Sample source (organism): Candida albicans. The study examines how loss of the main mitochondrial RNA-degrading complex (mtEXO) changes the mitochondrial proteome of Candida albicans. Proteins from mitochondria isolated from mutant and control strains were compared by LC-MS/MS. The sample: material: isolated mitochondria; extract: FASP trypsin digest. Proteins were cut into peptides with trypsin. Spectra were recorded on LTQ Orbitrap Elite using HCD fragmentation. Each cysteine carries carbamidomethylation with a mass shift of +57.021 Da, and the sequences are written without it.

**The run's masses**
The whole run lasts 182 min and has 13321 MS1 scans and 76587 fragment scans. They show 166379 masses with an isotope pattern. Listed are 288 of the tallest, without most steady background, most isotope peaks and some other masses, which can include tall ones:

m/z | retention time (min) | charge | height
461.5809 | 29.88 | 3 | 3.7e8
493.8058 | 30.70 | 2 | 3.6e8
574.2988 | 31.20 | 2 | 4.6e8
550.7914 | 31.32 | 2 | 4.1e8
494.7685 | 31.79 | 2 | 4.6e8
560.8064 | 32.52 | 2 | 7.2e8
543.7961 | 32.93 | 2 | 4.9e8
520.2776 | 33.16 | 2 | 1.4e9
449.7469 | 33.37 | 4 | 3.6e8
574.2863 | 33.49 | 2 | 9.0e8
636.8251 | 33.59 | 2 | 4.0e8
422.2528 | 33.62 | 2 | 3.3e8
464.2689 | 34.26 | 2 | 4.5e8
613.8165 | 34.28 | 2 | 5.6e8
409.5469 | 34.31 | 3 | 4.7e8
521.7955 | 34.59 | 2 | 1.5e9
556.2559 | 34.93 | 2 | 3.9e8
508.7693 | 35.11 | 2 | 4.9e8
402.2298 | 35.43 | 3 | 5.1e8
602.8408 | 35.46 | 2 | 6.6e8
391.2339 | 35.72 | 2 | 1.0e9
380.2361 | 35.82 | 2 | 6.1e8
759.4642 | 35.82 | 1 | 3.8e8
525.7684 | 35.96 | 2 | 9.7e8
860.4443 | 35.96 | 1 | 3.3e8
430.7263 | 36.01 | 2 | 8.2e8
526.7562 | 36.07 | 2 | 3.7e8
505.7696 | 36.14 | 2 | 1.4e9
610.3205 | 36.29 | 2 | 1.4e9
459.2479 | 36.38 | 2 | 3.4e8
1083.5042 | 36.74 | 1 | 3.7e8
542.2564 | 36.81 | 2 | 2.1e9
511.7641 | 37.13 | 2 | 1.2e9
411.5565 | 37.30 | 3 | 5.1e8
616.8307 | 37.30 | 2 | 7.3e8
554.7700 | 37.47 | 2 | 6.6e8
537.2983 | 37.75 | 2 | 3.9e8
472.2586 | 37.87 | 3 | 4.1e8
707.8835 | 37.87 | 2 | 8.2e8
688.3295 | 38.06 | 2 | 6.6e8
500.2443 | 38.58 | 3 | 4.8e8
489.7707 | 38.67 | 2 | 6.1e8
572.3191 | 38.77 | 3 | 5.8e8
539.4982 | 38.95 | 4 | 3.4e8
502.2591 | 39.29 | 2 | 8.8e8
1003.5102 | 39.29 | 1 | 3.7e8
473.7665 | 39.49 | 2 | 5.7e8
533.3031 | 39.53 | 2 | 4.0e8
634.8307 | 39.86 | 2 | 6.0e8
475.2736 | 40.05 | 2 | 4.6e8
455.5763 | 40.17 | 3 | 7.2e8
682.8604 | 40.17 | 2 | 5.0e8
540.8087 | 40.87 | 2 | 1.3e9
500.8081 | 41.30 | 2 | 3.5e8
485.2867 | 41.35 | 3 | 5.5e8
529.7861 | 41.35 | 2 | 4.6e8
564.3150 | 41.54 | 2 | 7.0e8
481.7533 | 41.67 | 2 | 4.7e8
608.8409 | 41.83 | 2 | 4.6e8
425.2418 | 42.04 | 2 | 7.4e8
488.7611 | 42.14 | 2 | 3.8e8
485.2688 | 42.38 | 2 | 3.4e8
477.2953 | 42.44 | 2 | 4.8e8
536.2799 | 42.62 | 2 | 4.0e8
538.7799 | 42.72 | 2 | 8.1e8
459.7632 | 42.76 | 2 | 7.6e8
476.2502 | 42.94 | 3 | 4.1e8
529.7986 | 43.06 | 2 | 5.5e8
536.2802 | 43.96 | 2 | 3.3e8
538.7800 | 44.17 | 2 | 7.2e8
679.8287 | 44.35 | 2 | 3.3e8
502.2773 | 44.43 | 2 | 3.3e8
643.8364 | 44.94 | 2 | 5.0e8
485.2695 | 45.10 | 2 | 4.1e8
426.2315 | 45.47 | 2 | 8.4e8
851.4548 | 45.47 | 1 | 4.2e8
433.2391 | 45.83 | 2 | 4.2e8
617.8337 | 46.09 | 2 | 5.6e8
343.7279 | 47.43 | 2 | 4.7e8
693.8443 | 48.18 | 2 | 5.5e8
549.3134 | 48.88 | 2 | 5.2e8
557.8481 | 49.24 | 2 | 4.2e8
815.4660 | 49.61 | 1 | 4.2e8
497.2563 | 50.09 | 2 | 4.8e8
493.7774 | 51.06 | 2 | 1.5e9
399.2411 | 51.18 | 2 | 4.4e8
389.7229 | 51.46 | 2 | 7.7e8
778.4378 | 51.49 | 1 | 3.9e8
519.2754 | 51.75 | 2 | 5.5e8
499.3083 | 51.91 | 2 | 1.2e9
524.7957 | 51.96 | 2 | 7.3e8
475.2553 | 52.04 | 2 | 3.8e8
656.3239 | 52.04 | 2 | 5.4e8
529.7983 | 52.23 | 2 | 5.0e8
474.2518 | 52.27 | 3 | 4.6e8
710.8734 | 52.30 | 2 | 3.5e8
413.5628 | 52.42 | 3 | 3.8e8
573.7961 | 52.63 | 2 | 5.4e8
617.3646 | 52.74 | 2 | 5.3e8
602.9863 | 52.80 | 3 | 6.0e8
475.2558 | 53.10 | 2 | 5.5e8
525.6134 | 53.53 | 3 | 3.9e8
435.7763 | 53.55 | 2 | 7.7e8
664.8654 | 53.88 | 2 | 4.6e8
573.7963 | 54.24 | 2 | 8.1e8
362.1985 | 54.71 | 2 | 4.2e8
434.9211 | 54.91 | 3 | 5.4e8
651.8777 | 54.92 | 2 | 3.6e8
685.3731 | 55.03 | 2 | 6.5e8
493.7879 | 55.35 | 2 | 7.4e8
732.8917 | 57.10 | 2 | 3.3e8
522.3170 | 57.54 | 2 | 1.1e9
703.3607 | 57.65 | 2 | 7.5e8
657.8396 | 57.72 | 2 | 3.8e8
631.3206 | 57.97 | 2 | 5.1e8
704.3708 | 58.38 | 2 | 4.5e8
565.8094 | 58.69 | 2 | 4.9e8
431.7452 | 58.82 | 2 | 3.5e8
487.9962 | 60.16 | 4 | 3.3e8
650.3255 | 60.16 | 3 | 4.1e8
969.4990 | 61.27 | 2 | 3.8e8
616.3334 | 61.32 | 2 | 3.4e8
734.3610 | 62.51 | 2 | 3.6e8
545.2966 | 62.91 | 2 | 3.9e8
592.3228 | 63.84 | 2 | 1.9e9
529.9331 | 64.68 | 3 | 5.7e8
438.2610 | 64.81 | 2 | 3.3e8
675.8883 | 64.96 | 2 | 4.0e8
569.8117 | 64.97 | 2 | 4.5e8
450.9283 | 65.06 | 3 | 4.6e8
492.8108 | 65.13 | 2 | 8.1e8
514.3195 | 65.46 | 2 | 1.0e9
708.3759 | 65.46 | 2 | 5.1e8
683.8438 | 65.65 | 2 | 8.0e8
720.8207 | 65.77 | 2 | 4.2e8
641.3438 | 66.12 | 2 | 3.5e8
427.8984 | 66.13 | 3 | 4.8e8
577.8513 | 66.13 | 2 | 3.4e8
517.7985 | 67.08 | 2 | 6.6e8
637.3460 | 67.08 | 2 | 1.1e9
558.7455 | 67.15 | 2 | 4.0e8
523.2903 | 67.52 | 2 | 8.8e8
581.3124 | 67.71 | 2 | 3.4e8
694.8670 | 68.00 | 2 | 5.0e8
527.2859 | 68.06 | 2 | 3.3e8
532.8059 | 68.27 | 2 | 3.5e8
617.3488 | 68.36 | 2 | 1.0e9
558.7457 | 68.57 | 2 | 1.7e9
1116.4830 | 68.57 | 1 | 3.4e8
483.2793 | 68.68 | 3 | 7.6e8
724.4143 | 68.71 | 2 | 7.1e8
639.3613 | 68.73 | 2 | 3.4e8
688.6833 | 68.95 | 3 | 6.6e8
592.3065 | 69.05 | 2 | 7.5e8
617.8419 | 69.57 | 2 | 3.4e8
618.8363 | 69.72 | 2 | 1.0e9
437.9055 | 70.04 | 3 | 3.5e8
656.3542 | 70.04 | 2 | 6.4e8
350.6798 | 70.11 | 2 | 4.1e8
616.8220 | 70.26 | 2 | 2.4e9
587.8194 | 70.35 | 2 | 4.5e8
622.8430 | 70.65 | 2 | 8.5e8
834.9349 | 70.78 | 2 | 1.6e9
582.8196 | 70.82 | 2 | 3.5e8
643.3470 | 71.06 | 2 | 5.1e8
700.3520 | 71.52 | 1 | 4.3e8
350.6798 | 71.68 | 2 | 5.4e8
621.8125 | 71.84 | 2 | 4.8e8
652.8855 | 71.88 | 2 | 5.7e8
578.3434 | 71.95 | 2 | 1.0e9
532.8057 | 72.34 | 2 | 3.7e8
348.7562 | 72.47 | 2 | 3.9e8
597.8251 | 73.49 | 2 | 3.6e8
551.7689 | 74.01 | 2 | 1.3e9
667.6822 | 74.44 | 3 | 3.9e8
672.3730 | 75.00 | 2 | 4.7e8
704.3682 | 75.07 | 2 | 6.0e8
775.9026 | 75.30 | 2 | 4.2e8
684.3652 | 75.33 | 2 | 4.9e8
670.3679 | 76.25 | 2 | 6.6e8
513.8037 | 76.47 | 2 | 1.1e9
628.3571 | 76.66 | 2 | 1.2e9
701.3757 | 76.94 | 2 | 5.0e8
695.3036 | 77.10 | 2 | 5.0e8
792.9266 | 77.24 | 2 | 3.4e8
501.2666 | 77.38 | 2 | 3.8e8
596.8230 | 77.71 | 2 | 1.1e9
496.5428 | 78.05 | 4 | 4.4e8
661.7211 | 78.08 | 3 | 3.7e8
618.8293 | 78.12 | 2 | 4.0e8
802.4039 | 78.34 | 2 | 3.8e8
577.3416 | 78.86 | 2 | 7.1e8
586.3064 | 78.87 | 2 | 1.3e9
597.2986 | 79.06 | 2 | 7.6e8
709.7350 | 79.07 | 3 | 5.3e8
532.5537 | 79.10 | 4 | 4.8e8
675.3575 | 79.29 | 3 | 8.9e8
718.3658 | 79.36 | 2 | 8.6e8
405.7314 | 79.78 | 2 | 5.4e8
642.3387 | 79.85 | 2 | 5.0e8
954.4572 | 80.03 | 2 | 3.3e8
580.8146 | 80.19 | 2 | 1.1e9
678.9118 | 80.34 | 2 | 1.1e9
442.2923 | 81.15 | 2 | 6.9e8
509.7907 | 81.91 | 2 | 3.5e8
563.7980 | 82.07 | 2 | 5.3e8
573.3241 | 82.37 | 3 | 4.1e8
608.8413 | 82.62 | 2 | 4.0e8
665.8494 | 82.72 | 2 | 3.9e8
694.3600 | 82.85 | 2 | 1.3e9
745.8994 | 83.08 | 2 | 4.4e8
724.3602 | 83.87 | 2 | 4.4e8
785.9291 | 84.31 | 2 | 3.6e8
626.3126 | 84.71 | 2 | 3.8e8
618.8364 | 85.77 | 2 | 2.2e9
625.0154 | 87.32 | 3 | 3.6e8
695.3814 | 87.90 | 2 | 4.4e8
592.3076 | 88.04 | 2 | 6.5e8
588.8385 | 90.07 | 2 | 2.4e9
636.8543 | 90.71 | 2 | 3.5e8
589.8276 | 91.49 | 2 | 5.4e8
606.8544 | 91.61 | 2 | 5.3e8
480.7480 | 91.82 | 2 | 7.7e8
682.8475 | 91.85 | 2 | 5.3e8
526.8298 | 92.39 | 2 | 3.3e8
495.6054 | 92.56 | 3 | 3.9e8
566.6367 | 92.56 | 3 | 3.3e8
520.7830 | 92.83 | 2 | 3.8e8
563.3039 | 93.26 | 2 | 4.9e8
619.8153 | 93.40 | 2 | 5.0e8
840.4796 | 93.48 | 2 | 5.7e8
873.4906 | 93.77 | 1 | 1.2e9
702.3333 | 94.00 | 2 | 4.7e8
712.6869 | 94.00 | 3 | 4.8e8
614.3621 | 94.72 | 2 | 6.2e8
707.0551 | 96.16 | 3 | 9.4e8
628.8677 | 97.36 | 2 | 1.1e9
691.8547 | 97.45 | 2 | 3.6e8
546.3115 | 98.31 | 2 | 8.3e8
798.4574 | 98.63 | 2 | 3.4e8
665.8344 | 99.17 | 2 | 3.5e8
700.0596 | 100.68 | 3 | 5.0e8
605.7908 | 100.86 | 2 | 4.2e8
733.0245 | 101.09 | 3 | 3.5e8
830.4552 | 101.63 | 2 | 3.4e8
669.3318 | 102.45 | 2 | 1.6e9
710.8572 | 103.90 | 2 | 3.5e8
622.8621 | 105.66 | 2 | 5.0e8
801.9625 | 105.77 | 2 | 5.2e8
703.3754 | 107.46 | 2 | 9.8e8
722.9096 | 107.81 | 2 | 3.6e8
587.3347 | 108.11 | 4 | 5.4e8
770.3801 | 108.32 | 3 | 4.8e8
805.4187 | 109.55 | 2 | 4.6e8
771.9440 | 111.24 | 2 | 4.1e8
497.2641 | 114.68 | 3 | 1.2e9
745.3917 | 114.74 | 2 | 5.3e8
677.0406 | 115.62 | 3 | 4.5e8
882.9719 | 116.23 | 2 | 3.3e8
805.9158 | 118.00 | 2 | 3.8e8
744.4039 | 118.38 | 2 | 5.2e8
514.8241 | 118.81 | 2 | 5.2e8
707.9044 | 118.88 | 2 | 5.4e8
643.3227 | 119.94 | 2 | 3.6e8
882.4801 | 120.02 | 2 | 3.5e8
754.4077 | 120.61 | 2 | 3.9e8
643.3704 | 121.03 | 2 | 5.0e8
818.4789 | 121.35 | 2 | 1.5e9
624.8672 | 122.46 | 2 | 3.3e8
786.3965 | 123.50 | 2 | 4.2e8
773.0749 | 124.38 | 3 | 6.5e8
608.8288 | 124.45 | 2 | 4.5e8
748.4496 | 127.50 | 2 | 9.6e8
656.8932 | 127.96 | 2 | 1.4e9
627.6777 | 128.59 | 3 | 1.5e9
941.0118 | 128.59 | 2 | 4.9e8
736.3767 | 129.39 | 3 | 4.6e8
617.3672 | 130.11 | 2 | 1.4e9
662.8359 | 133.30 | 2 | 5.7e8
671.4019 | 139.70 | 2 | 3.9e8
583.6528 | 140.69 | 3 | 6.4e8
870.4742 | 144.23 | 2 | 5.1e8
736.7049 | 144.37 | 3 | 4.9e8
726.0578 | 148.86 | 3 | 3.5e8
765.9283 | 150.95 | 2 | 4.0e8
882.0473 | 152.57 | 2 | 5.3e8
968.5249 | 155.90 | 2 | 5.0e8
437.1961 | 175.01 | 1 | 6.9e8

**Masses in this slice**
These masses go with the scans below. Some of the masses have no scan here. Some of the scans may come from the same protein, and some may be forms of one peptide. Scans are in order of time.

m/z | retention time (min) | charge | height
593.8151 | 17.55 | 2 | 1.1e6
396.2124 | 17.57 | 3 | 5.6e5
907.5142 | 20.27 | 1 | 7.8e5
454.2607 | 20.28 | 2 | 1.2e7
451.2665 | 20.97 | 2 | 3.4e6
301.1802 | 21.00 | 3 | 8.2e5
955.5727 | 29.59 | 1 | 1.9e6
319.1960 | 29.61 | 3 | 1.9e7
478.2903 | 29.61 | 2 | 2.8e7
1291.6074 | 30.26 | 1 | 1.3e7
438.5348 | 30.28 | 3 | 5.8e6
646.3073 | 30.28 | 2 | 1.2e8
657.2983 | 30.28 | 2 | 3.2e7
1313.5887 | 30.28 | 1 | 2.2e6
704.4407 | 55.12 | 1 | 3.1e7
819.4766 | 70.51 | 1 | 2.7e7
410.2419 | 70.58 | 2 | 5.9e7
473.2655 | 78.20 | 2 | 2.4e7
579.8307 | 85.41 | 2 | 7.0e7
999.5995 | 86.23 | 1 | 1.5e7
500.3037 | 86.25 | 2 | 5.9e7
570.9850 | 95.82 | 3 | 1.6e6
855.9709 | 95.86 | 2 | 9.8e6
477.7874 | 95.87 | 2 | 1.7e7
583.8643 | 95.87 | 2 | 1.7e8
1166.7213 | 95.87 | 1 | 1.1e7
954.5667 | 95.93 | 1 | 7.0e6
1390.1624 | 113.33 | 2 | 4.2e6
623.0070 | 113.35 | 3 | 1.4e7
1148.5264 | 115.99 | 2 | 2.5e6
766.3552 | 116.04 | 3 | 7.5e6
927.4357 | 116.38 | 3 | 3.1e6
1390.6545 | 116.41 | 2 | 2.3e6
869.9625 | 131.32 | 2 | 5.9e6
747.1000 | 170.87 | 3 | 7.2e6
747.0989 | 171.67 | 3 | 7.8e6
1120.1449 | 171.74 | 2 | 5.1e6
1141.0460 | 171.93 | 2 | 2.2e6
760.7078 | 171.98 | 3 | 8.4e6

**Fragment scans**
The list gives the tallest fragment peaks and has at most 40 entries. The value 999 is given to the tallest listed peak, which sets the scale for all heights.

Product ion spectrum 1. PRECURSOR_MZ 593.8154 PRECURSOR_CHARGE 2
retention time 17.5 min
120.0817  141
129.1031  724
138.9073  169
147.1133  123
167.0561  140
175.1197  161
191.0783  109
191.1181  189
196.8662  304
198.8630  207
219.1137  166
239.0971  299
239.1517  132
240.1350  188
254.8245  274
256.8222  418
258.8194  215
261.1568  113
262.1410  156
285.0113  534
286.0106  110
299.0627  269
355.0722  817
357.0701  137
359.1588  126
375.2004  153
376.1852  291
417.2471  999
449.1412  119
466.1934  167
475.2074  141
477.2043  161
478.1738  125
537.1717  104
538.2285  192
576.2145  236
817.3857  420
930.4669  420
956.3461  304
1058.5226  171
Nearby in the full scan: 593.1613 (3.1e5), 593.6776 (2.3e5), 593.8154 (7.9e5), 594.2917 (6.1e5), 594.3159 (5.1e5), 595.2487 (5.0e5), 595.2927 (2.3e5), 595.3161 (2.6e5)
Assigned peaks: [(175.1197, "y1"), (375.2004, "y3"), (817.3857, "y7"), (930.4669, "y8"), (1058.5226, "y9"), (239.1517, "b2-H2O"), (240.1350, "b2-NH3")]
Rank 1: KQIAQQDAER, probability 99%

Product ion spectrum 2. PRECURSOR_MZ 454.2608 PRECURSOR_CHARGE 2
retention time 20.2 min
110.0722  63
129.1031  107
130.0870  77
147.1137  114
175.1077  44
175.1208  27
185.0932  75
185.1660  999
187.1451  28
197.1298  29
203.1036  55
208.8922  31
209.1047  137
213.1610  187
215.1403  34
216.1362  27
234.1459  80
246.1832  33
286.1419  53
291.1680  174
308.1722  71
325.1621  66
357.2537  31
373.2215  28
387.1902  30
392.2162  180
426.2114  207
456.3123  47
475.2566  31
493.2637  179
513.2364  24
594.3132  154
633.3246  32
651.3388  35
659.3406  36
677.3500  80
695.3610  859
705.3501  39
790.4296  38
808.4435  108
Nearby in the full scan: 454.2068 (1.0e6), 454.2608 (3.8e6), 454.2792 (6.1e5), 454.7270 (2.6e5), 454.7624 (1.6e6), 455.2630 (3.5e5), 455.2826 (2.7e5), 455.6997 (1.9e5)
Assigned peaks: [(147.1137, "y1"), (234.1459, "y2"), (291.1680, "y3"), (392.2162, "y4"), (493.2637, "y5"), (594.3132, "y6"), (695.3610, "y7"), (808.4435, "y8"), (213.1610, "b2"), (129.1031, "y1-H2O"), (130.0870, "y1-NH3"), (216.1362, "y2-H2O"), (475.2566, "y5-H2O"), (677.3500, "y7-H2O"), (790.4296, "y8-H2O"), (185.1660, "a2"), (175.1077, "int. TT-CO"), (185.0932, "int. TT-H2O"), (187.1451, "int. IT-CO"), (197.1298, "int. IT-H2O"), (203.1036, "int. TT"), (215.1403, "int. IT")]
Rank 1: VITTTTGSK, probability 99%

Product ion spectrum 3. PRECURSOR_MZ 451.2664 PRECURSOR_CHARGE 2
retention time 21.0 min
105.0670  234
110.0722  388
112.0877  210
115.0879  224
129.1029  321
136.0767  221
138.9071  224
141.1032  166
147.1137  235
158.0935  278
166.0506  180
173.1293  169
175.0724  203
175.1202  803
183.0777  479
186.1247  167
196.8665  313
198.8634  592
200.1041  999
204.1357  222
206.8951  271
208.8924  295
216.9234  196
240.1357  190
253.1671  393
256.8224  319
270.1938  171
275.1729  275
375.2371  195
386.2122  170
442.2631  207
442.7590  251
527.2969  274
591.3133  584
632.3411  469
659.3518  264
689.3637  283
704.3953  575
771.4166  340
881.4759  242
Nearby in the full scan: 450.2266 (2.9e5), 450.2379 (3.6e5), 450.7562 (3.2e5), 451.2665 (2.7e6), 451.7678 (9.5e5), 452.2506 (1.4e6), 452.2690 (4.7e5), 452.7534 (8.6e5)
Assigned peaks: [(175.1202, "y1"), (375.2371, "y3"), (632.3411, "y5"), (270.1938, "b2"), (527.2969, "b4"), (158.0935, "y1-NH3"), (771.4166, "y6-NH3"), (386.2122, "y6-NH3++"), (253.1671, "b2-NH3"), (442.2631, "prec-H2O++"), (112.0877, "immonium R-NH3")]
Rank 1: IRQELSR, probability 90%

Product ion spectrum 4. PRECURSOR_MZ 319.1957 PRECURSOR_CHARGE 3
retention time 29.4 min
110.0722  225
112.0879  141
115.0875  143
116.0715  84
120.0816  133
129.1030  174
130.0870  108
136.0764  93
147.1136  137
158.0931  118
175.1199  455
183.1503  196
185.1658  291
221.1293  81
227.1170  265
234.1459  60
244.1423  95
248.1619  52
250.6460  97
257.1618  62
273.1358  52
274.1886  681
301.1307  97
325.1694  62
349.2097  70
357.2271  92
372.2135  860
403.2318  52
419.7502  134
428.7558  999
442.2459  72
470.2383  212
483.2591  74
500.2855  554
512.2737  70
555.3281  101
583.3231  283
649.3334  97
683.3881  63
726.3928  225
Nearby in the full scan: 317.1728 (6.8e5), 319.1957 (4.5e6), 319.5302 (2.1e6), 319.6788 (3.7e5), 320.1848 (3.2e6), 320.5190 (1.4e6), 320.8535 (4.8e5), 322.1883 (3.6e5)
Assigned peaks: [(175.1199, "y1"), (274.1886, "y2"), (403.2318, "y3"), (500.2855, "y4"), (250.6460, "y4++"), (372.2135, "y6++"), (428.7558, "y7++"), (158.0931, "y1-NH3"), (257.1618, "y2-NH3"), (483.2591, "y4-NH3"), (726.3928, "y6-NH3"), (419.7502, "y7-H2O++"), (185.1658, "a2"), (244.1423, "int. SR"), (357.2271, "int. LSR"), (470.2383, "int. SRPE"), (112.0879, "immonium R-NH3")]
Rank 1: VLSRPEVR, probability 99%

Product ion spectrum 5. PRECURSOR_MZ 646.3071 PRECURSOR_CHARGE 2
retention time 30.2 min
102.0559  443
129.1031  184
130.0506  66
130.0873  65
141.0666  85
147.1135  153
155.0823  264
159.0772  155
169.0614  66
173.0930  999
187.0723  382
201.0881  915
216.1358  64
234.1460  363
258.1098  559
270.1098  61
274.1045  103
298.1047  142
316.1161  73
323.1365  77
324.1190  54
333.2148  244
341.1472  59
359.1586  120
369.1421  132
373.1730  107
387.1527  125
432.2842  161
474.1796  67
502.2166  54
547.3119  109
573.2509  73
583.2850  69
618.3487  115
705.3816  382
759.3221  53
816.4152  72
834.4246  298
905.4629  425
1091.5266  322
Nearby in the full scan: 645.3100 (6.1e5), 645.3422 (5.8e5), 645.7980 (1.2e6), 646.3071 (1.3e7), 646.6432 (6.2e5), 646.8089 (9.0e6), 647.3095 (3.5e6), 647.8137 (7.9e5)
Assigned peaks: [(147.1135, "y1"), (234.1460, "y2"), (333.2148, "y3"), (432.2842, "y4"), (547.3119, "y5"), (618.3487, "y6"), (705.3816, "y7"), (834.4246, "y8"), (905.4629, "y9"), (1091.5266, "y11"), (201.0881, "b2"), (258.1098, "b3"), (387.1527, "b4"), (129.1031, "y1-H2O"), (130.0873, "y1-NH3"), (216.1358, "y2-H2O"), (816.4152, "y8-H2O"), (369.1421, "b4-H2O"), (173.0930, "a2"), (359.1586, "a4"), (141.0666, "int. SA-H2O"), (159.0772, "int. SA"), (169.0614, "int. EG-H2O"), (187.0723, "int. EG"), (274.1045, "int. SAD"), (298.1047, "int. EGE-H2O"), (316.1161, "int. EGE"), (373.1730, "int. SADV"), (102.0559, "immonium E")]
Rank 1: AEGEAESADVVSK, probability 99%

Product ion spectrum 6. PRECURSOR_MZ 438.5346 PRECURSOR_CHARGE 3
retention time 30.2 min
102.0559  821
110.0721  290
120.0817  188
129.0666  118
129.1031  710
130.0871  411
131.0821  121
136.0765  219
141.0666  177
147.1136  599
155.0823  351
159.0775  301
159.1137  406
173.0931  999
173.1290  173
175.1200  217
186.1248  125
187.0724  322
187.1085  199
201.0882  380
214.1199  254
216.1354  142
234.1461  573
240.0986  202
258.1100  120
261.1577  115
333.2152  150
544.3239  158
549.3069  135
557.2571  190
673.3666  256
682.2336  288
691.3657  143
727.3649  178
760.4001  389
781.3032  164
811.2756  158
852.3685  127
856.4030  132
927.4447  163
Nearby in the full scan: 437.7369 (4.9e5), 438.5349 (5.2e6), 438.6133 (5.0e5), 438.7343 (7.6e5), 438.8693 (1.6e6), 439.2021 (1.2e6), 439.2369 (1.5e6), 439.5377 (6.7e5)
Against scan 5, the neutral mass is about 21.98 Da heavier. Recurring here: that scan's b2, b3, y1, y2 and y3. Moved by the same mass: that scan's y8 to 856.4030, y9 to 927.4447.
Assigned peaks: [(147.1136, "y1"), (234.1461, "y2"), (333.2152, "y3"), (856.4030, "y8"), (927.4447, "y9"), (557.2571, "y11++"), (201.0882, "b2"), (258.1100, "b3"), (129.1031, "y1-H2O"), (130.0871, "y1-NH3"), (216.1354, "y2-H2O"), (240.0986, "b3-H2O"), (173.0931, "a2"), (102.0559, "immonium E")]
Rank 1: AEGEAESADVVSK and a sodium ion in place of a proton (+21.982 Da), position not fixed by the fragments, probability 90%

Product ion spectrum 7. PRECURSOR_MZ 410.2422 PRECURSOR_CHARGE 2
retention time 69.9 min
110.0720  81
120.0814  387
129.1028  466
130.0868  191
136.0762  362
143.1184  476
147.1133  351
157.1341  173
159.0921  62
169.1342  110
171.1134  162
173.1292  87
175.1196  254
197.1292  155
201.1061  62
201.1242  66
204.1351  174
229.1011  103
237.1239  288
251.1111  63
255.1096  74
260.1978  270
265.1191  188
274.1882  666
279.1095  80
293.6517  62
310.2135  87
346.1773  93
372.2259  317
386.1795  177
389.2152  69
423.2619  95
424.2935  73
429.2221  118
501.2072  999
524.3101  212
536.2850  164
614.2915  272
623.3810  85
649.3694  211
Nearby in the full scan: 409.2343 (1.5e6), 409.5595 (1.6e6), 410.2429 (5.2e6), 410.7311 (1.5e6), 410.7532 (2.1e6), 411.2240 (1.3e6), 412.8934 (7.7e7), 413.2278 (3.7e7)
Assigned peaks: [(175.1196, "y1"), (274.1882, "y2"), (389.2152, "y3"), (536.2850, "y4"), (649.3694, "y5"), (171.1134, "b2"), (143.1184, "a2"), (120.0814, "immonium F")]
Rank 1: AVIFDVR, probability 98%

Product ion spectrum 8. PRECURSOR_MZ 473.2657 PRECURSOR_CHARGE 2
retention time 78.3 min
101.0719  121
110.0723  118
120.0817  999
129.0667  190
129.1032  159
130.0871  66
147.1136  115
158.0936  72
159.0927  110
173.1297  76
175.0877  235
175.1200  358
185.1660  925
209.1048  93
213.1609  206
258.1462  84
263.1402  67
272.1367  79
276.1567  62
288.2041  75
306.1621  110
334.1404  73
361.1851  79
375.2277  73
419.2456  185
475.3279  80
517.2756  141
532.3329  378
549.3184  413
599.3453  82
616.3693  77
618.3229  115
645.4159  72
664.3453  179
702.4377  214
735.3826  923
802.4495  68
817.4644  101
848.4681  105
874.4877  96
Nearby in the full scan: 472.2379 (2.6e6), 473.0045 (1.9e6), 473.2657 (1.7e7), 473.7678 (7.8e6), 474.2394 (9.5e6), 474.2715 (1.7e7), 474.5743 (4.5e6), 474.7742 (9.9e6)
Assigned peaks: [(175.1200, "y1"), (288.2041, "y2"), (419.2456, "y3"), (532.3329, "y4"), (645.4159, "y5"), (702.4377, "y6"), (817.4644, "y7"), (874.4877, "y8"), (129.0667, "b2"), (158.0936, "y1-NH3"), (101.0719, "a2")]
Rank 1: AGDGLLMIR, probability 99%

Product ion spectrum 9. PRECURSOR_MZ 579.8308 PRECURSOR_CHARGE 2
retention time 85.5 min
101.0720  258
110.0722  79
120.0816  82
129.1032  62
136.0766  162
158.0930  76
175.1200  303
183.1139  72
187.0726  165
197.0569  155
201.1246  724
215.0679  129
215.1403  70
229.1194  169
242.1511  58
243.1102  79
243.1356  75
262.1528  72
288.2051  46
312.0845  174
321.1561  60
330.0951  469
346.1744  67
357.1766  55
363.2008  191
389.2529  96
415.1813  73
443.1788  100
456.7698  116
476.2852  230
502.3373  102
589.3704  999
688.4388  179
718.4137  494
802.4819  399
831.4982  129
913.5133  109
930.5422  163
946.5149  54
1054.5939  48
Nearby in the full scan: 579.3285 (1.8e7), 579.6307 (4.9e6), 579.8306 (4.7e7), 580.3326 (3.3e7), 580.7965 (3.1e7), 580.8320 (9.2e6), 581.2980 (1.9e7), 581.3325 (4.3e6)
Assigned peaks: [(175.1200, "y1"), (288.2051, "y2"), (389.2529, "y3"), (502.3373, "y4"), (589.3704, "y5"), (688.4388, "y6"), (802.4819, "y7"), (930.5422, "y8"), (229.1194, "b2"), (357.1766, "b3"), (158.0930, "y1-NH3"), (913.5133, "y8-NH3"), (456.7698, "y8-H2O++"), (201.1246, "a2"), (215.1403, "int. LT"), (242.1511, "int. LQ"), (243.1102, "int. QN"), (101.0720, "immonium Q")]
Rank 1: DLQNVSLTLR, probability 99%

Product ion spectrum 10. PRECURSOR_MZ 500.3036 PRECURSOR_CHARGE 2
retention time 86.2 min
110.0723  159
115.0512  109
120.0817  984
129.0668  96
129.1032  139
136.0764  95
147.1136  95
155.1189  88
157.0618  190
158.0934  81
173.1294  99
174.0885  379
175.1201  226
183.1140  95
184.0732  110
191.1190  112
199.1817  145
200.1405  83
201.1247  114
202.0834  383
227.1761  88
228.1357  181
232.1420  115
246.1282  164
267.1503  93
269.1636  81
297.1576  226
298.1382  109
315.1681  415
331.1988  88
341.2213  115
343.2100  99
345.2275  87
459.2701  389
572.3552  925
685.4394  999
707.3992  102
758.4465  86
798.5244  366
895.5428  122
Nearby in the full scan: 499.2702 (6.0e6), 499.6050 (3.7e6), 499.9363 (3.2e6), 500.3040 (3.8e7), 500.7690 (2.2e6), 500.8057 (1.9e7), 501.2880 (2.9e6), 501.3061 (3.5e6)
Assigned peaks: [(175.1201, "y1"), (232.1420, "y2"), (345.2275, "y3"), (459.2701, "y4"), (572.3552, "y5"), (685.4394, "y6"), (798.5244, "y7"), (202.0834, "b2"), (315.1681, "b3"), (158.0934, "y1-NH3"), (184.0732, "b2-H2O"), (297.1576, "b3-H2O"), (298.1382, "b3-NH3"), (174.0885, "a2"), (173.1294, "int. SL-CO"), (183.1140, "int. SL-H2O"), (199.1817, "int. LL-CO"), (200.1405, "int. LN-CO"), (201.1247, "int. SL"), (227.1761, "int. LL"), (228.1357, "int. LN"), (341.2213, "int. LLN")]
Rank 1: NSLLLNIGR, probability 99%

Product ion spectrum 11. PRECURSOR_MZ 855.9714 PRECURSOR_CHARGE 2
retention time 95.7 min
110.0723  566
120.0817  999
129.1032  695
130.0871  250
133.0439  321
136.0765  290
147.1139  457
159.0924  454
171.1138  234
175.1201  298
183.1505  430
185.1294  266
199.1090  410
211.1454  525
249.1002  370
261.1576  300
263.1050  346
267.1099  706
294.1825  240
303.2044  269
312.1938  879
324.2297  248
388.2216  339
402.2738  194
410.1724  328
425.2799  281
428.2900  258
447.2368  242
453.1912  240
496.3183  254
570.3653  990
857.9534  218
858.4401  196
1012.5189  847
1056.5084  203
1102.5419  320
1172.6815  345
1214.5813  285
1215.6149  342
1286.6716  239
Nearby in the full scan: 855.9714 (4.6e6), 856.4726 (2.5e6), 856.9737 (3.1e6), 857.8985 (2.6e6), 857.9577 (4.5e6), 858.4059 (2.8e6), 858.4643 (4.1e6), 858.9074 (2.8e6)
Assigned peaks: [(147.1139, "y1"), (303.2044, "y3"), (402.2738, "y4"), (570.3653, "y6"), (1102.5419, "y11"), (1286.6716, "y13"), (199.1090, "b2"), (312.1938, "b3"), (425.2799, "b4"), (496.3183, "b5"), (129.1032, "y1-H2O"), (130.0871, "y1-NH3"), (294.1825, "b3-H2O"), (171.1138, "a2"), (324.2297, "int. PLL")]
Rank 1: TPLLALNSTDDPAVGVK, probability 99%

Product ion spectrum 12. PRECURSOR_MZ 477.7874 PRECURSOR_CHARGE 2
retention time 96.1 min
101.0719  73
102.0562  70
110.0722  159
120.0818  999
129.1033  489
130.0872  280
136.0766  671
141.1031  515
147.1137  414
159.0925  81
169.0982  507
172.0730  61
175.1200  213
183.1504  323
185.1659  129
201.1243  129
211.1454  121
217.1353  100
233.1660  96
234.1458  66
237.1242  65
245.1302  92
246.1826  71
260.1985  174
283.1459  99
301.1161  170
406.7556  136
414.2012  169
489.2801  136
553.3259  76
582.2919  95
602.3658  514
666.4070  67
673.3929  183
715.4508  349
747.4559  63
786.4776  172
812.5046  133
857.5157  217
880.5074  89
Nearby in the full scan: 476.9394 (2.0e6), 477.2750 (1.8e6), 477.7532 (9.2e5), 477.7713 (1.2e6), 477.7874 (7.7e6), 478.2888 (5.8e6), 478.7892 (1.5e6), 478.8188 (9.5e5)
Assigned peaks: [(147.1137, "y1"), (260.1985, "y2"), (673.3929, "y6"), (786.4776, "y7"), (857.5157, "y8"), (169.0982, "b2"), (582.2919, "b6"), (129.1033, "y1-H2O"), (130.0872, "y1-NH3"), (141.1031, "a2"), (301.1161, "int. GNE"), (414.2012, "int. IGNE"), (102.0562, "immonium E")]
Rank 1: PAIGNEILK, probability 99%

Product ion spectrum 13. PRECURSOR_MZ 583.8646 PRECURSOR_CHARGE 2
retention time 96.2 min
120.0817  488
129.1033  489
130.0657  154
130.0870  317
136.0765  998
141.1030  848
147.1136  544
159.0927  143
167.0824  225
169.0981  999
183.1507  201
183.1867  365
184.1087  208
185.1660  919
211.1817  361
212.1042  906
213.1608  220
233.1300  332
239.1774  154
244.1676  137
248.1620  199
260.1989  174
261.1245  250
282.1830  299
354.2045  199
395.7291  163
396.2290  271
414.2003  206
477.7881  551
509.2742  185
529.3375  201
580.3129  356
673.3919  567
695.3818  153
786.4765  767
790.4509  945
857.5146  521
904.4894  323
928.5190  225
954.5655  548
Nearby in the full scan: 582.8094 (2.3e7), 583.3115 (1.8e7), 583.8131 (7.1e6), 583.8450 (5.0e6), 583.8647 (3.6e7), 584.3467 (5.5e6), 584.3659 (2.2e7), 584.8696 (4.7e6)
Relative to scan 12, this peptide measures about 212.15 Da heavier. The two peak together, so the shorter may have broken off the longer in the ion source. Recurring here: that scan's y1, y2, y6, y7 and y8.
Assigned peaks: [(147.1136, "y1"), (260.1989, "y2"), (673.3919, "y6"), (786.4765, "y7"), (857.5146, "y8"), (954.5655, "y9"), (477.7881, "y9++"), (213.1608, "b2"), (129.1033, "y1-H2O"), (130.0870, "y1-NH3"), (185.1660, "a2"), (282.1830, "int. LPA"), (414.2003, "int. IGNE")]
Rank 1: VLPAIGNEILK, probability 99%
Looks chimeric with: YPNPLANFTK (2+, m/z 582.81): y2 248.1620, b2 261.1245, y4 509.2742, y5 580.3129, y7 790.4509, y8 904.4894

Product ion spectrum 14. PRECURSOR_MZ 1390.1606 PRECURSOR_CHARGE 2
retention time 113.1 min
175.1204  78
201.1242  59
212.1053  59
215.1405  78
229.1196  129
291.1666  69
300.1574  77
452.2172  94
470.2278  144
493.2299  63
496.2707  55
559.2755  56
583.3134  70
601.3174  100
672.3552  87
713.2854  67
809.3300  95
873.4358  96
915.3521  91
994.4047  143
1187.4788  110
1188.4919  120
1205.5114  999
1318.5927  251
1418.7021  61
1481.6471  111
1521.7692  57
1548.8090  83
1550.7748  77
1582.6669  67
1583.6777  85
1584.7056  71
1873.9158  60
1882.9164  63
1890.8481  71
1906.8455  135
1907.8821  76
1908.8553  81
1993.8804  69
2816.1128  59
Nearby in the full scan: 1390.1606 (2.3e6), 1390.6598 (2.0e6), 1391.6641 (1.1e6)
Assigned peaks: [(291.1666, "y3"), (493.2299, "y5"), (809.3300, "y9"), (994.4047, "y12"), (1205.5114, "y14"), (1318.5927, "y15"), (1481.6471, "y16"), (1582.6669, "y17"), (1906.8455, "y20"), (1993.8804, "y21"), (229.1196, "b2"), (300.1574, "b3"), (601.3174, "b6"), (672.3552, "b7"), (873.4358, "b9"), (1187.4788, "y14-H2O"), (1188.4919, "y14-NH3"), (470.2278, "b5-H2O"), (583.3134, "b6-H2O"), (1882.9164, "b19-NH3"), (201.1242, "a2"), (212.1053, "int. PN"), (215.1405, "int. TL"), (1583.6777, "y17 isotope")]
Rank 1: DIASTLANSPNITYLPNGGAGGSDSDGSK, probability 99%

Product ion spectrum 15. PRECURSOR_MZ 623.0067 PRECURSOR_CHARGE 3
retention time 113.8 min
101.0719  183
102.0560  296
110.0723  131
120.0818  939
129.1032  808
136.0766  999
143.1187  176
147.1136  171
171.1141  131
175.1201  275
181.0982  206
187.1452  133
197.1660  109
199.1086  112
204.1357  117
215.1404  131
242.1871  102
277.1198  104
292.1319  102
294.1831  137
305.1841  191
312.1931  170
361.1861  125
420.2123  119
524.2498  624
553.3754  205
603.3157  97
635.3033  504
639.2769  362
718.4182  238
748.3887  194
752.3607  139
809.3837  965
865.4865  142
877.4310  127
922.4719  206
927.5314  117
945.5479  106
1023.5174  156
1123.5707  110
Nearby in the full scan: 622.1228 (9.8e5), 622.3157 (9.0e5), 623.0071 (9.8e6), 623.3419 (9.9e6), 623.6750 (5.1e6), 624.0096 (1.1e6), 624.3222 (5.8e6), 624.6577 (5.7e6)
Assigned peaks: [(175.1201, "y1"), (361.1861, "y3"), (181.0982, "y3++"), (524.2498, "y4"), (639.2769, "y5"), (752.3607, "y6"), (809.3837, "y7"), (922.4719, "y8"), (1023.5174, "y9"), (242.1871, "b2"), (553.3754, "b5"), (945.5479, "b8"), (927.5314, "b8-H2O"), (143.1187, "int. LG-CO"), (171.1141, "int. LG"), (187.1452, "int. TI-CO"), (199.1086, "int. PT"), (215.1404, "int. TI"), (292.1319, "int. YQ"), (294.1831, "int. LPT-H2O"), (312.1931, "int. LPT"), (603.3157, "int. PTIYQ"), (101.0719, "immonium Q"), (102.0560, "immonium E"), (136.0766, "immonium Y")]
Rank 1: KLPTIYQTLGLDYGER, probability 99%

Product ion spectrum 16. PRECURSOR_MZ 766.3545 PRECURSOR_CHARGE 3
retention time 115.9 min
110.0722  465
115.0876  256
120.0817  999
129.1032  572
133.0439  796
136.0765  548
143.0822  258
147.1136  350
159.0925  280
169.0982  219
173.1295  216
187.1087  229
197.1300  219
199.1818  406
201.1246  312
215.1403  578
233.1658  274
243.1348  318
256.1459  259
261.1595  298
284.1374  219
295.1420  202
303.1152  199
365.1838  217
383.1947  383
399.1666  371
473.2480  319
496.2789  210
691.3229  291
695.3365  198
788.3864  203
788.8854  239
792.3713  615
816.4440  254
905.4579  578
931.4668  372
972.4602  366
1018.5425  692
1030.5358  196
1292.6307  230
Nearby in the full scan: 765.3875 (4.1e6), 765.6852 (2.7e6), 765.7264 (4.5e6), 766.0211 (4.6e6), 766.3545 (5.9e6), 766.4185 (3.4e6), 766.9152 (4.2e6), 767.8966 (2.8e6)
Assigned peaks: [(147.1136, "y1"), (816.4440, "y7"), (931.4668, "y8"), (1030.5358, "y9"), (1292.6307, "y11"), (788.3864, "y13++"), (143.0822, "b2"), (303.1152, "b3"), (129.1032, "y1-H2O"), (115.0876, "a2"), (399.1666, "int. PWD"), (110.0722, "immonium H"), (120.0817, "immonium F"), (133.0439, "immonium C(cam)"), (136.0765, "immonium Y"), (159.0925, "immonium W"), (788.8854, "y13++ isotope")]
Rank 1: AACTVGCPWDFVDGAYHLQK at M+2, probability 90%

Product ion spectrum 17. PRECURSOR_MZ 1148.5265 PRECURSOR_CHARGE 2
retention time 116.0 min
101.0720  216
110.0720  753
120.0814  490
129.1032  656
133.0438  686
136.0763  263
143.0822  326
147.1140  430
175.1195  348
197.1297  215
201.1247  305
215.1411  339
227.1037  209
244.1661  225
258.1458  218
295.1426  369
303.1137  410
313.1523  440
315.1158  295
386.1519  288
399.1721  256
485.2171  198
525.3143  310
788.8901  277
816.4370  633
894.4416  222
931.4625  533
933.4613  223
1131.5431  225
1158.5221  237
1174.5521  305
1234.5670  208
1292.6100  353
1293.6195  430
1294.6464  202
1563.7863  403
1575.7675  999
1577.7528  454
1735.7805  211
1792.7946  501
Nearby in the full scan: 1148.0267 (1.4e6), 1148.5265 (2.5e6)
Assigned peaks: [(147.1140, "y1"), (525.3143, "y4"), (816.4370, "y7"), (931.4625, "y8"), (1292.6100, "y11"), (1575.7675, "y13"), (1735.7805, "y14"), (1792.7946, "y15"), (143.0822, "b2"), (303.1137, "b3"), (129.1032, "y1-H2O"), (258.1458, "y2-NH3"), (386.1519, "b4-H2O"), (485.2171, "b5-H2O"), (201.1247, "int. TV"), (101.0720, "immonium Q"), (110.0720, "immonium H"), (120.0814, "immonium F"), (133.0438, "immonium C(cam)"), (136.0763, "immonium Y"), (1293.6195, "y11 isotope")]
Rank 1: AACTVGCPWDFVDGAYHLQK at M+1, probability 99%

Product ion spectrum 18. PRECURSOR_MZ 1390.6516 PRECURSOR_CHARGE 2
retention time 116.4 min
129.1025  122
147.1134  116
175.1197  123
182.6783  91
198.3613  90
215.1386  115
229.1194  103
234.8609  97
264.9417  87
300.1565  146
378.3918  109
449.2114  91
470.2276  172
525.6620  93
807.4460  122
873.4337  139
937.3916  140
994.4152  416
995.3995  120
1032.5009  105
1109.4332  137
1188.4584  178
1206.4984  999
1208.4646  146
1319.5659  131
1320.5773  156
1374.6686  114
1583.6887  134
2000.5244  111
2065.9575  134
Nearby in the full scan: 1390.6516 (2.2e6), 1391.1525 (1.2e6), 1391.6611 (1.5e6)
Compared with scan 14, this peptide measures about 0.98 Da heavier. The peaks in common include that scan's b2, b3, b9 and y12. Shifted by that mass: that scan's y14 to 1206.4984, y15 to 1319.5659.
Assigned peaks: [(147.1134, "y1"), (937.3916, "y11"), (994.4152, "y12"), (1109.4332, "y13"), (1206.4984, "y14"), (1319.5659, "y15"), (1583.6887, "y17"), (229.1194, "b2"), (300.1565, "b3"), (873.4337, "b9"), (129.1025, "y1-H2O"), (470.2276, "b5-H2O"), (215.1386, "int. TL"), (1320.5773, "y15 isotope")]
Rank 1: DIASTLANSPNITYLPN[+0.9840]GGAGGSDSDGSK, probability 85%

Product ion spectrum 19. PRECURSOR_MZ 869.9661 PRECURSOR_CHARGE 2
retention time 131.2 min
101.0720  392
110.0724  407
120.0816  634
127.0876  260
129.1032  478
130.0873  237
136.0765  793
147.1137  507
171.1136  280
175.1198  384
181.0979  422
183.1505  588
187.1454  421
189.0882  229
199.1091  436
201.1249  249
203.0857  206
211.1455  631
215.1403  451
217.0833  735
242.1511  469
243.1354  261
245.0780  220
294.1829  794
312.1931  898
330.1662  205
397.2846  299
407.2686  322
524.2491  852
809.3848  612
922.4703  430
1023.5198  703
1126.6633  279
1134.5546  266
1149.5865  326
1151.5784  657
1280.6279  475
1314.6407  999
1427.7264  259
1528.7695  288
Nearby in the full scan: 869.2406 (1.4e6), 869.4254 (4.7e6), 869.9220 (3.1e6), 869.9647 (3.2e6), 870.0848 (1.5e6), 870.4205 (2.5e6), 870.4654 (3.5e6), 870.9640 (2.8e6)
Compared with scan 15, the neutral mass is about 128.08 Da lighter. Recurring here: that scan's y1, y4, y7, y8 and y9.
Assigned peaks: [(175.1198, "y1"), (524.2491, "y4"), (809.3848, "y7"), (922.4703, "y8"), (1023.5198, "y9"), (1151.5784, "y10"), (1314.6407, "y11"), (1427.7264, "y12"), (1528.7695, "y13"), (211.1455, "b2"), (312.1931, "b3"), (1134.5546, "y10-NH3"), (294.1829, "b3-H2O"), (407.2686, "b4-H2O"), (183.1505, "a2"), (171.1136, "int. LG"), (181.0979, "int. PT-H2O"), (187.1454, "int. TI-CO"), (199.1091, "int. PT"), (215.1403, "int. TI"), (101.0720, "immonium Q"), (136.0765, "immonium Y")]
Rank 1: LPTIYQTLGLDYGER, probability 90%

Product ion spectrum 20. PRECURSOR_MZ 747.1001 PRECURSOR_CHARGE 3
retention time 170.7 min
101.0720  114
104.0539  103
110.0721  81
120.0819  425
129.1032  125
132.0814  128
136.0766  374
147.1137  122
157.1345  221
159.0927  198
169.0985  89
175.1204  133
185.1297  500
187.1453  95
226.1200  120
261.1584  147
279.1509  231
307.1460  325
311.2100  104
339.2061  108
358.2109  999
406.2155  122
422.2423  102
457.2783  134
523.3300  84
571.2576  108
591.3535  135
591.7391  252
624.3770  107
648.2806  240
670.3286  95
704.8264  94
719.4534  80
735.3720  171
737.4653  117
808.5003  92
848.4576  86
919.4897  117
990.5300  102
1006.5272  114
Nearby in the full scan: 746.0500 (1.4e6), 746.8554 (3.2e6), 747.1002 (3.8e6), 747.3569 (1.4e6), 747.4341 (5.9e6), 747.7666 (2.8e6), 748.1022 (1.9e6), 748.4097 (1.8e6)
Assigned peaks: [(147.1137, "y1"), (261.1584, "y3"), (358.2109, "y4"), (457.2783, "y5"), (735.3720, "y7"), (848.4576, "y8"), (919.4897, "y9"), (1006.5272, "y10"), (185.1297, "b2"), (523.3300, "b6"), (737.4653, "b8"), (129.1032, "y1-H2O"), (719.4534, "b8-H2O"), (157.1345, "a2"), (169.0985, "int. PA"), (226.1200, "int. PAG"), (339.2061, "int. LPAG"), (101.0720, "immonium Q"), (136.0766, "immonium Y")]
Rank 1: IALPAGITIALAQSALYDVPGGK, probability 99%

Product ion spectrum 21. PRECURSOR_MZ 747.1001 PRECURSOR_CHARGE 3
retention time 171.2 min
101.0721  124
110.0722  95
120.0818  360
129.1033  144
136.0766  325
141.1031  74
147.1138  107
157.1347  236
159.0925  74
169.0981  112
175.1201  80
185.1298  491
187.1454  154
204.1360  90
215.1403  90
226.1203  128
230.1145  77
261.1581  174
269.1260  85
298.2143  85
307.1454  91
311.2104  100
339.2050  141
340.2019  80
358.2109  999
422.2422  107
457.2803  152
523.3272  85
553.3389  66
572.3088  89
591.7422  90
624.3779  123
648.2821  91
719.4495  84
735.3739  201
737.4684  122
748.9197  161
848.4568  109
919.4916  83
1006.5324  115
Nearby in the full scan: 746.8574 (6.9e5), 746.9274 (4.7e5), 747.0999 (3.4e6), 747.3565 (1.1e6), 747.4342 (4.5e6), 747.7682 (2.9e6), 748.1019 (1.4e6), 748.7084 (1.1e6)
The same precursor as scan 20. The peaks in common include that scan's y1, y3, y4, y5, y7, y8, y9 and y10.
Assigned peaks: [(147.1138, "y1"), (204.1360, "y2"), (261.1581, "y3"), (358.2109, "y4"), (457.2803, "y5"), (572.3088, "y6"), (735.3739, "y7"), (848.4568, "y8"), (919.4916, "y9"), (1006.5324, "y10"), (185.1298, "b2"), (298.2143, "b3"), (523.3272, "b6"), (129.1033, "y1-H2O"), (340.2019, "y4-H2O"), (719.4495, "b8-H2O"), (157.1347, "a2"), (141.1031, "int. PA-CO"), (169.0981, "int. PA"), (187.1454, "int. IT-CO"), (215.1403, "int. IT"), (226.1203, "int. PAG"), (339.2050, "int. LPAG"), (553.3389, "int. PAGITI"), (101.0721, "immonium Q"), (136.0766, "immonium Y")]
Rank 1: IALPAGITIALAQSALYDVPGGK, probability 99%

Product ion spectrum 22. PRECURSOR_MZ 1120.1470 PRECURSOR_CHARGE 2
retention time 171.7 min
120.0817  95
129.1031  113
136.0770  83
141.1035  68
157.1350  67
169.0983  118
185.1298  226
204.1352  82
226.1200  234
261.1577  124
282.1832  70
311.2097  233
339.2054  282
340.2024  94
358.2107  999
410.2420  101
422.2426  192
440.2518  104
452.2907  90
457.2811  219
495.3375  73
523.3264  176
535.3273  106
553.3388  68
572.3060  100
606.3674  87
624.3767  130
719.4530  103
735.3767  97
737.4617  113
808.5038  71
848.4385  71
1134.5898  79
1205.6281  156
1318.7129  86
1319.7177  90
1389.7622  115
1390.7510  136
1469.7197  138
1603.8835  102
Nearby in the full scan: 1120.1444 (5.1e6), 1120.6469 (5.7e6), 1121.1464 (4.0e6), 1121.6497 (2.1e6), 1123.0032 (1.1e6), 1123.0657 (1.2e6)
Same neutral mass as scan 20, in a different charge state. Recurring here: scan 20's b2, b6, b8, y3, y4, y5 and y7.
Assigned peaks: [(204.1352, "y2"), (261.1577, "y3"), (358.2107, "y4"), (457.2811, "y5"), (572.3060, "y6"), (735.3767, "y7"), (1134.5898, "y11"), (1205.6281, "y12"), (1318.7129, "y13"), (1389.7622, "y14"), (1603.8835, "y16"), (185.1298, "b2"), (523.3264, "b6"), (737.4617, "b8"), (129.1031, "y1-H2O"), (340.2024, "y4-H2O"), (440.2518, "y5-NH3"), (719.4530, "b8-H2O"), (157.1350, "a2"), (141.1035, "int. PA-CO"), (169.0983, "int. PA"), (226.1200, "int. PAG"), (282.1832, "int. ALP"), (339.2054, "int. LPAG"), (553.3388, "int. PAGITI"), (136.0770, "immonium Y"), (1319.7177, "y13 isotope")]
Rank 1: IALPAGITIALAQSALYDVPGGK, probability 99%

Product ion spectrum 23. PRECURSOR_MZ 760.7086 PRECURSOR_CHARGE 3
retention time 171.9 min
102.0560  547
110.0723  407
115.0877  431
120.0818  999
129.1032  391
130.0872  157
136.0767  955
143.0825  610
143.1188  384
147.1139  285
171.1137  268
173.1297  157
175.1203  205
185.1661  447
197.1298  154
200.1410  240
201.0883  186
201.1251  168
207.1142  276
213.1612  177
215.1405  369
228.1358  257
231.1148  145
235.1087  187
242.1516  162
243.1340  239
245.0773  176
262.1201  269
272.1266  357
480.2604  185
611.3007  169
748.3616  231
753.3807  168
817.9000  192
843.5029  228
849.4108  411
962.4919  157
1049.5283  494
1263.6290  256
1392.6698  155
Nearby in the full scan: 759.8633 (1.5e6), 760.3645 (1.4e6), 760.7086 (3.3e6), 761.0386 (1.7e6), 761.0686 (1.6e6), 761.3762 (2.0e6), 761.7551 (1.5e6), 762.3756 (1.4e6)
Assigned peaks: [(175.1203, "y1"), (480.2604, "y4"), (611.3007, "y5"), (748.3616, "y6"), (849.4108, "y7"), (962.4919, "y8"), (1049.5283, "y9"), (1263.6290, "y11"), (1392.6698, "y12"), (753.3807, "y13++"), (817.9000, "y14++"), (143.0825, "b2"), (272.1266, "b3"), (115.0877, "a2"), (173.1297, "int. SI-CO"), (197.1298, "int. IT-H2O"), (200.1410, "int. NI-CO"), (201.0883, "int. AE"), (201.1251, "int. SI"), (215.1405, "int. IT"), (228.1358, "int. NI"), (243.1340, "int. IE"), (245.0773, "int. ED"), (262.1201, "int. FN"), (102.0560, "immonium E"), (110.0723, "immonium H"), (120.0818, "immonium F")]
Rank 1: AAEFNIELEDVSITHMTFGR, probability 99%

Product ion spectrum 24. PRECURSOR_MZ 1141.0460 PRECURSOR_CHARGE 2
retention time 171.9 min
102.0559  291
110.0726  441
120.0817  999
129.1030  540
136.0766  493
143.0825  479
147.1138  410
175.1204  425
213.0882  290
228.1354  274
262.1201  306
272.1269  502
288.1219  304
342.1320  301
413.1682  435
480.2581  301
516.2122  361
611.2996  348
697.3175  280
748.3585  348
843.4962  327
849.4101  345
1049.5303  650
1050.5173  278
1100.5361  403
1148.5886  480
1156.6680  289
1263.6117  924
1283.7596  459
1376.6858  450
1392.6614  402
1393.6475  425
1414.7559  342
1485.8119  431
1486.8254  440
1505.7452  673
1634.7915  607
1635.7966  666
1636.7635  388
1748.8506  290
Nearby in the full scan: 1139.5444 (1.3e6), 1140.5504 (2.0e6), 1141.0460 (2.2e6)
Assigned peaks: [(175.1204, "y1"), (480.2581, "y4"), (611.2996, "y5"), (748.3585, "y6"), (849.4101, "y7"), (1049.5303, "y9"), (1148.5886, "y10"), (1263.6117, "y11"), (1392.6614, "y12"), (1505.7452, "y13"), (1634.7915, "y14"), (143.0825, "b2"), (272.1269, "b3"), (516.2122, "b5-H2O"), (102.0559, "immonium E"), (110.0726, "immonium H"), (120.0817, "immonium F"), (1635.7966, "y14 isotope")]
Rank 1: AAEFN[+0.9840]IELEDVSITHMTFGR, probability 40%

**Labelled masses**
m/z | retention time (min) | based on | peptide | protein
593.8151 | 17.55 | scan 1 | KQIAQQDAER | PHB1
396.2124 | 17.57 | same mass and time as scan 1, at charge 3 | KQIAQQDAER | PHB1
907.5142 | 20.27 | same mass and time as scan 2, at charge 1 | VITTTTGSK | PHB1
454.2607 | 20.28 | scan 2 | VITTTTGSK | PHB1
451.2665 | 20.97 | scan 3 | IRQELSR | PHB1
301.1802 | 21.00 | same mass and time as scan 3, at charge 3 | IRQELSR | PHB1
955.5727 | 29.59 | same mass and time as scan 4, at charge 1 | VLSRPEVR | PHB1
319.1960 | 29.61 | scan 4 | VLSRPEVR | PHB1
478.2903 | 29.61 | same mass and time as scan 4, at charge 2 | VLSRPEVR | PHB1
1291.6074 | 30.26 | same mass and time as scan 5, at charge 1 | AEGEAESADVVSK | PHB1
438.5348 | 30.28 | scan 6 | AEGEAESADVVSK with a sodium ion in place of a proton (+21.982 Da) (unlocalised) | PHB1
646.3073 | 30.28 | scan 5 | AEGEAESADVVSK | PHB1
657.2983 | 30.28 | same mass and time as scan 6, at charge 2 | AEGEAESADVVSK + a sodium ion in place of a proton (+21.982 Da) (site open) | PHB1
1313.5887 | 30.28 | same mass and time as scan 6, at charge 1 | AEGEAESADVVSK with a sodium ion in place of a proton (+21.982 Da) (unlocalised) | PHB1
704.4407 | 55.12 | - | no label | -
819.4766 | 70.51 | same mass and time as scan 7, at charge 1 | AVIFDVR | PHB1
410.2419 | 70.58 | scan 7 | AVIFDVR | PHB1
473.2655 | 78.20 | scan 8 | AGDGLLMIR | PHB1
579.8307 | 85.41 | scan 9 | DLQNVSLTLR | PHB1
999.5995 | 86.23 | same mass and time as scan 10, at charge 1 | NSLLLNIGR | PHB1
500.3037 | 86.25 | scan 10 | NSLLLNIGR | PHB1
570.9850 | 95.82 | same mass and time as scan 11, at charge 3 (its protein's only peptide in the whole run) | TPLLALNSTDDPAVGVK | EHT1 (rests on one peptide)
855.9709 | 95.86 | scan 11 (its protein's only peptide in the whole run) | TPLLALNSTDDPAVGVK | EHT1 (rests on one peptide)
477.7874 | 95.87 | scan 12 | PAIGNEILK | PHB1
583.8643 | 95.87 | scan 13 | VLPAIGNEILK | PHB1
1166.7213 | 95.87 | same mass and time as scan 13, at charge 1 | VLPAIGNEILK | PHB1
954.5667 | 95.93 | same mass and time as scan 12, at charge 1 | PAIGNEILK | PHB1
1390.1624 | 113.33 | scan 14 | DIASTLANSPNITYLPNGGAGGSDSDGSK | PHB1
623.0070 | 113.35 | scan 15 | KLPTIYQTLGLDYGER | PHB1
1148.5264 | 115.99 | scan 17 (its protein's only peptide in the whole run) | AACTVGCPWDFVDGAYHLQK at M+1 | EHT1 (rests on one peptide)
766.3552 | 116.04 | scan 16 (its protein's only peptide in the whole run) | AACTVGCPWDFVDGAYHLQK at M+2 | EHT1 (rests on one peptide)
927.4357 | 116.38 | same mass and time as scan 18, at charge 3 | DIASTLANSPNITYLPN[+0.9840]GGAGGSDSDGSK | PHB1
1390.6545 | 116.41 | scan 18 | DIASTLANSPNITYLPN[+0.9840]GGAGGSDSDGSK | PHB1
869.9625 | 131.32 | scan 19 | LPTIYQTLGLDYGER | PHB1
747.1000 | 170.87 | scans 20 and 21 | IALPAGITIALAQSALYDVPGGK | PHB1
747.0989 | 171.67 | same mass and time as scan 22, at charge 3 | IALPAGITIALAQSALYDVPGGK | PHB1
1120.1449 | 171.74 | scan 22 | IALPAGITIALAQSALYDVPGGK | PHB1
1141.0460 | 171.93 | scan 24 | AAEFN[+0.9840]IELEDVSITHMTFGR (only a guess) | PHB1, if the peptide is right
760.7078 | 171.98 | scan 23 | AAEFNIELEDVSITHMTFGR | PHB1

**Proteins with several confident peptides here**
- Scans 1, 2, 3, 4, 5, 6, 7, 8, 9, 10, 12, 13, 14, 15, 18, 19, 20, 21, 22 and 23: 16 peptides of Prohibitin (PHB1, Q59SS4). These scans cover residues 12-34, 64-70, 75-128, 150-156, 158-177, 186-195, 214-226, 231-239 and 246-283 of its 283 residues. Scan 24 may belong here too.
- Scans 11, 16 and 17: 2 peptides of Medium-chain fatty acid ethyl ester synthase/esterase (EHT1, A0A1D8PD05). These scans cover residues 256-275 and 359-375 of its 425 residues.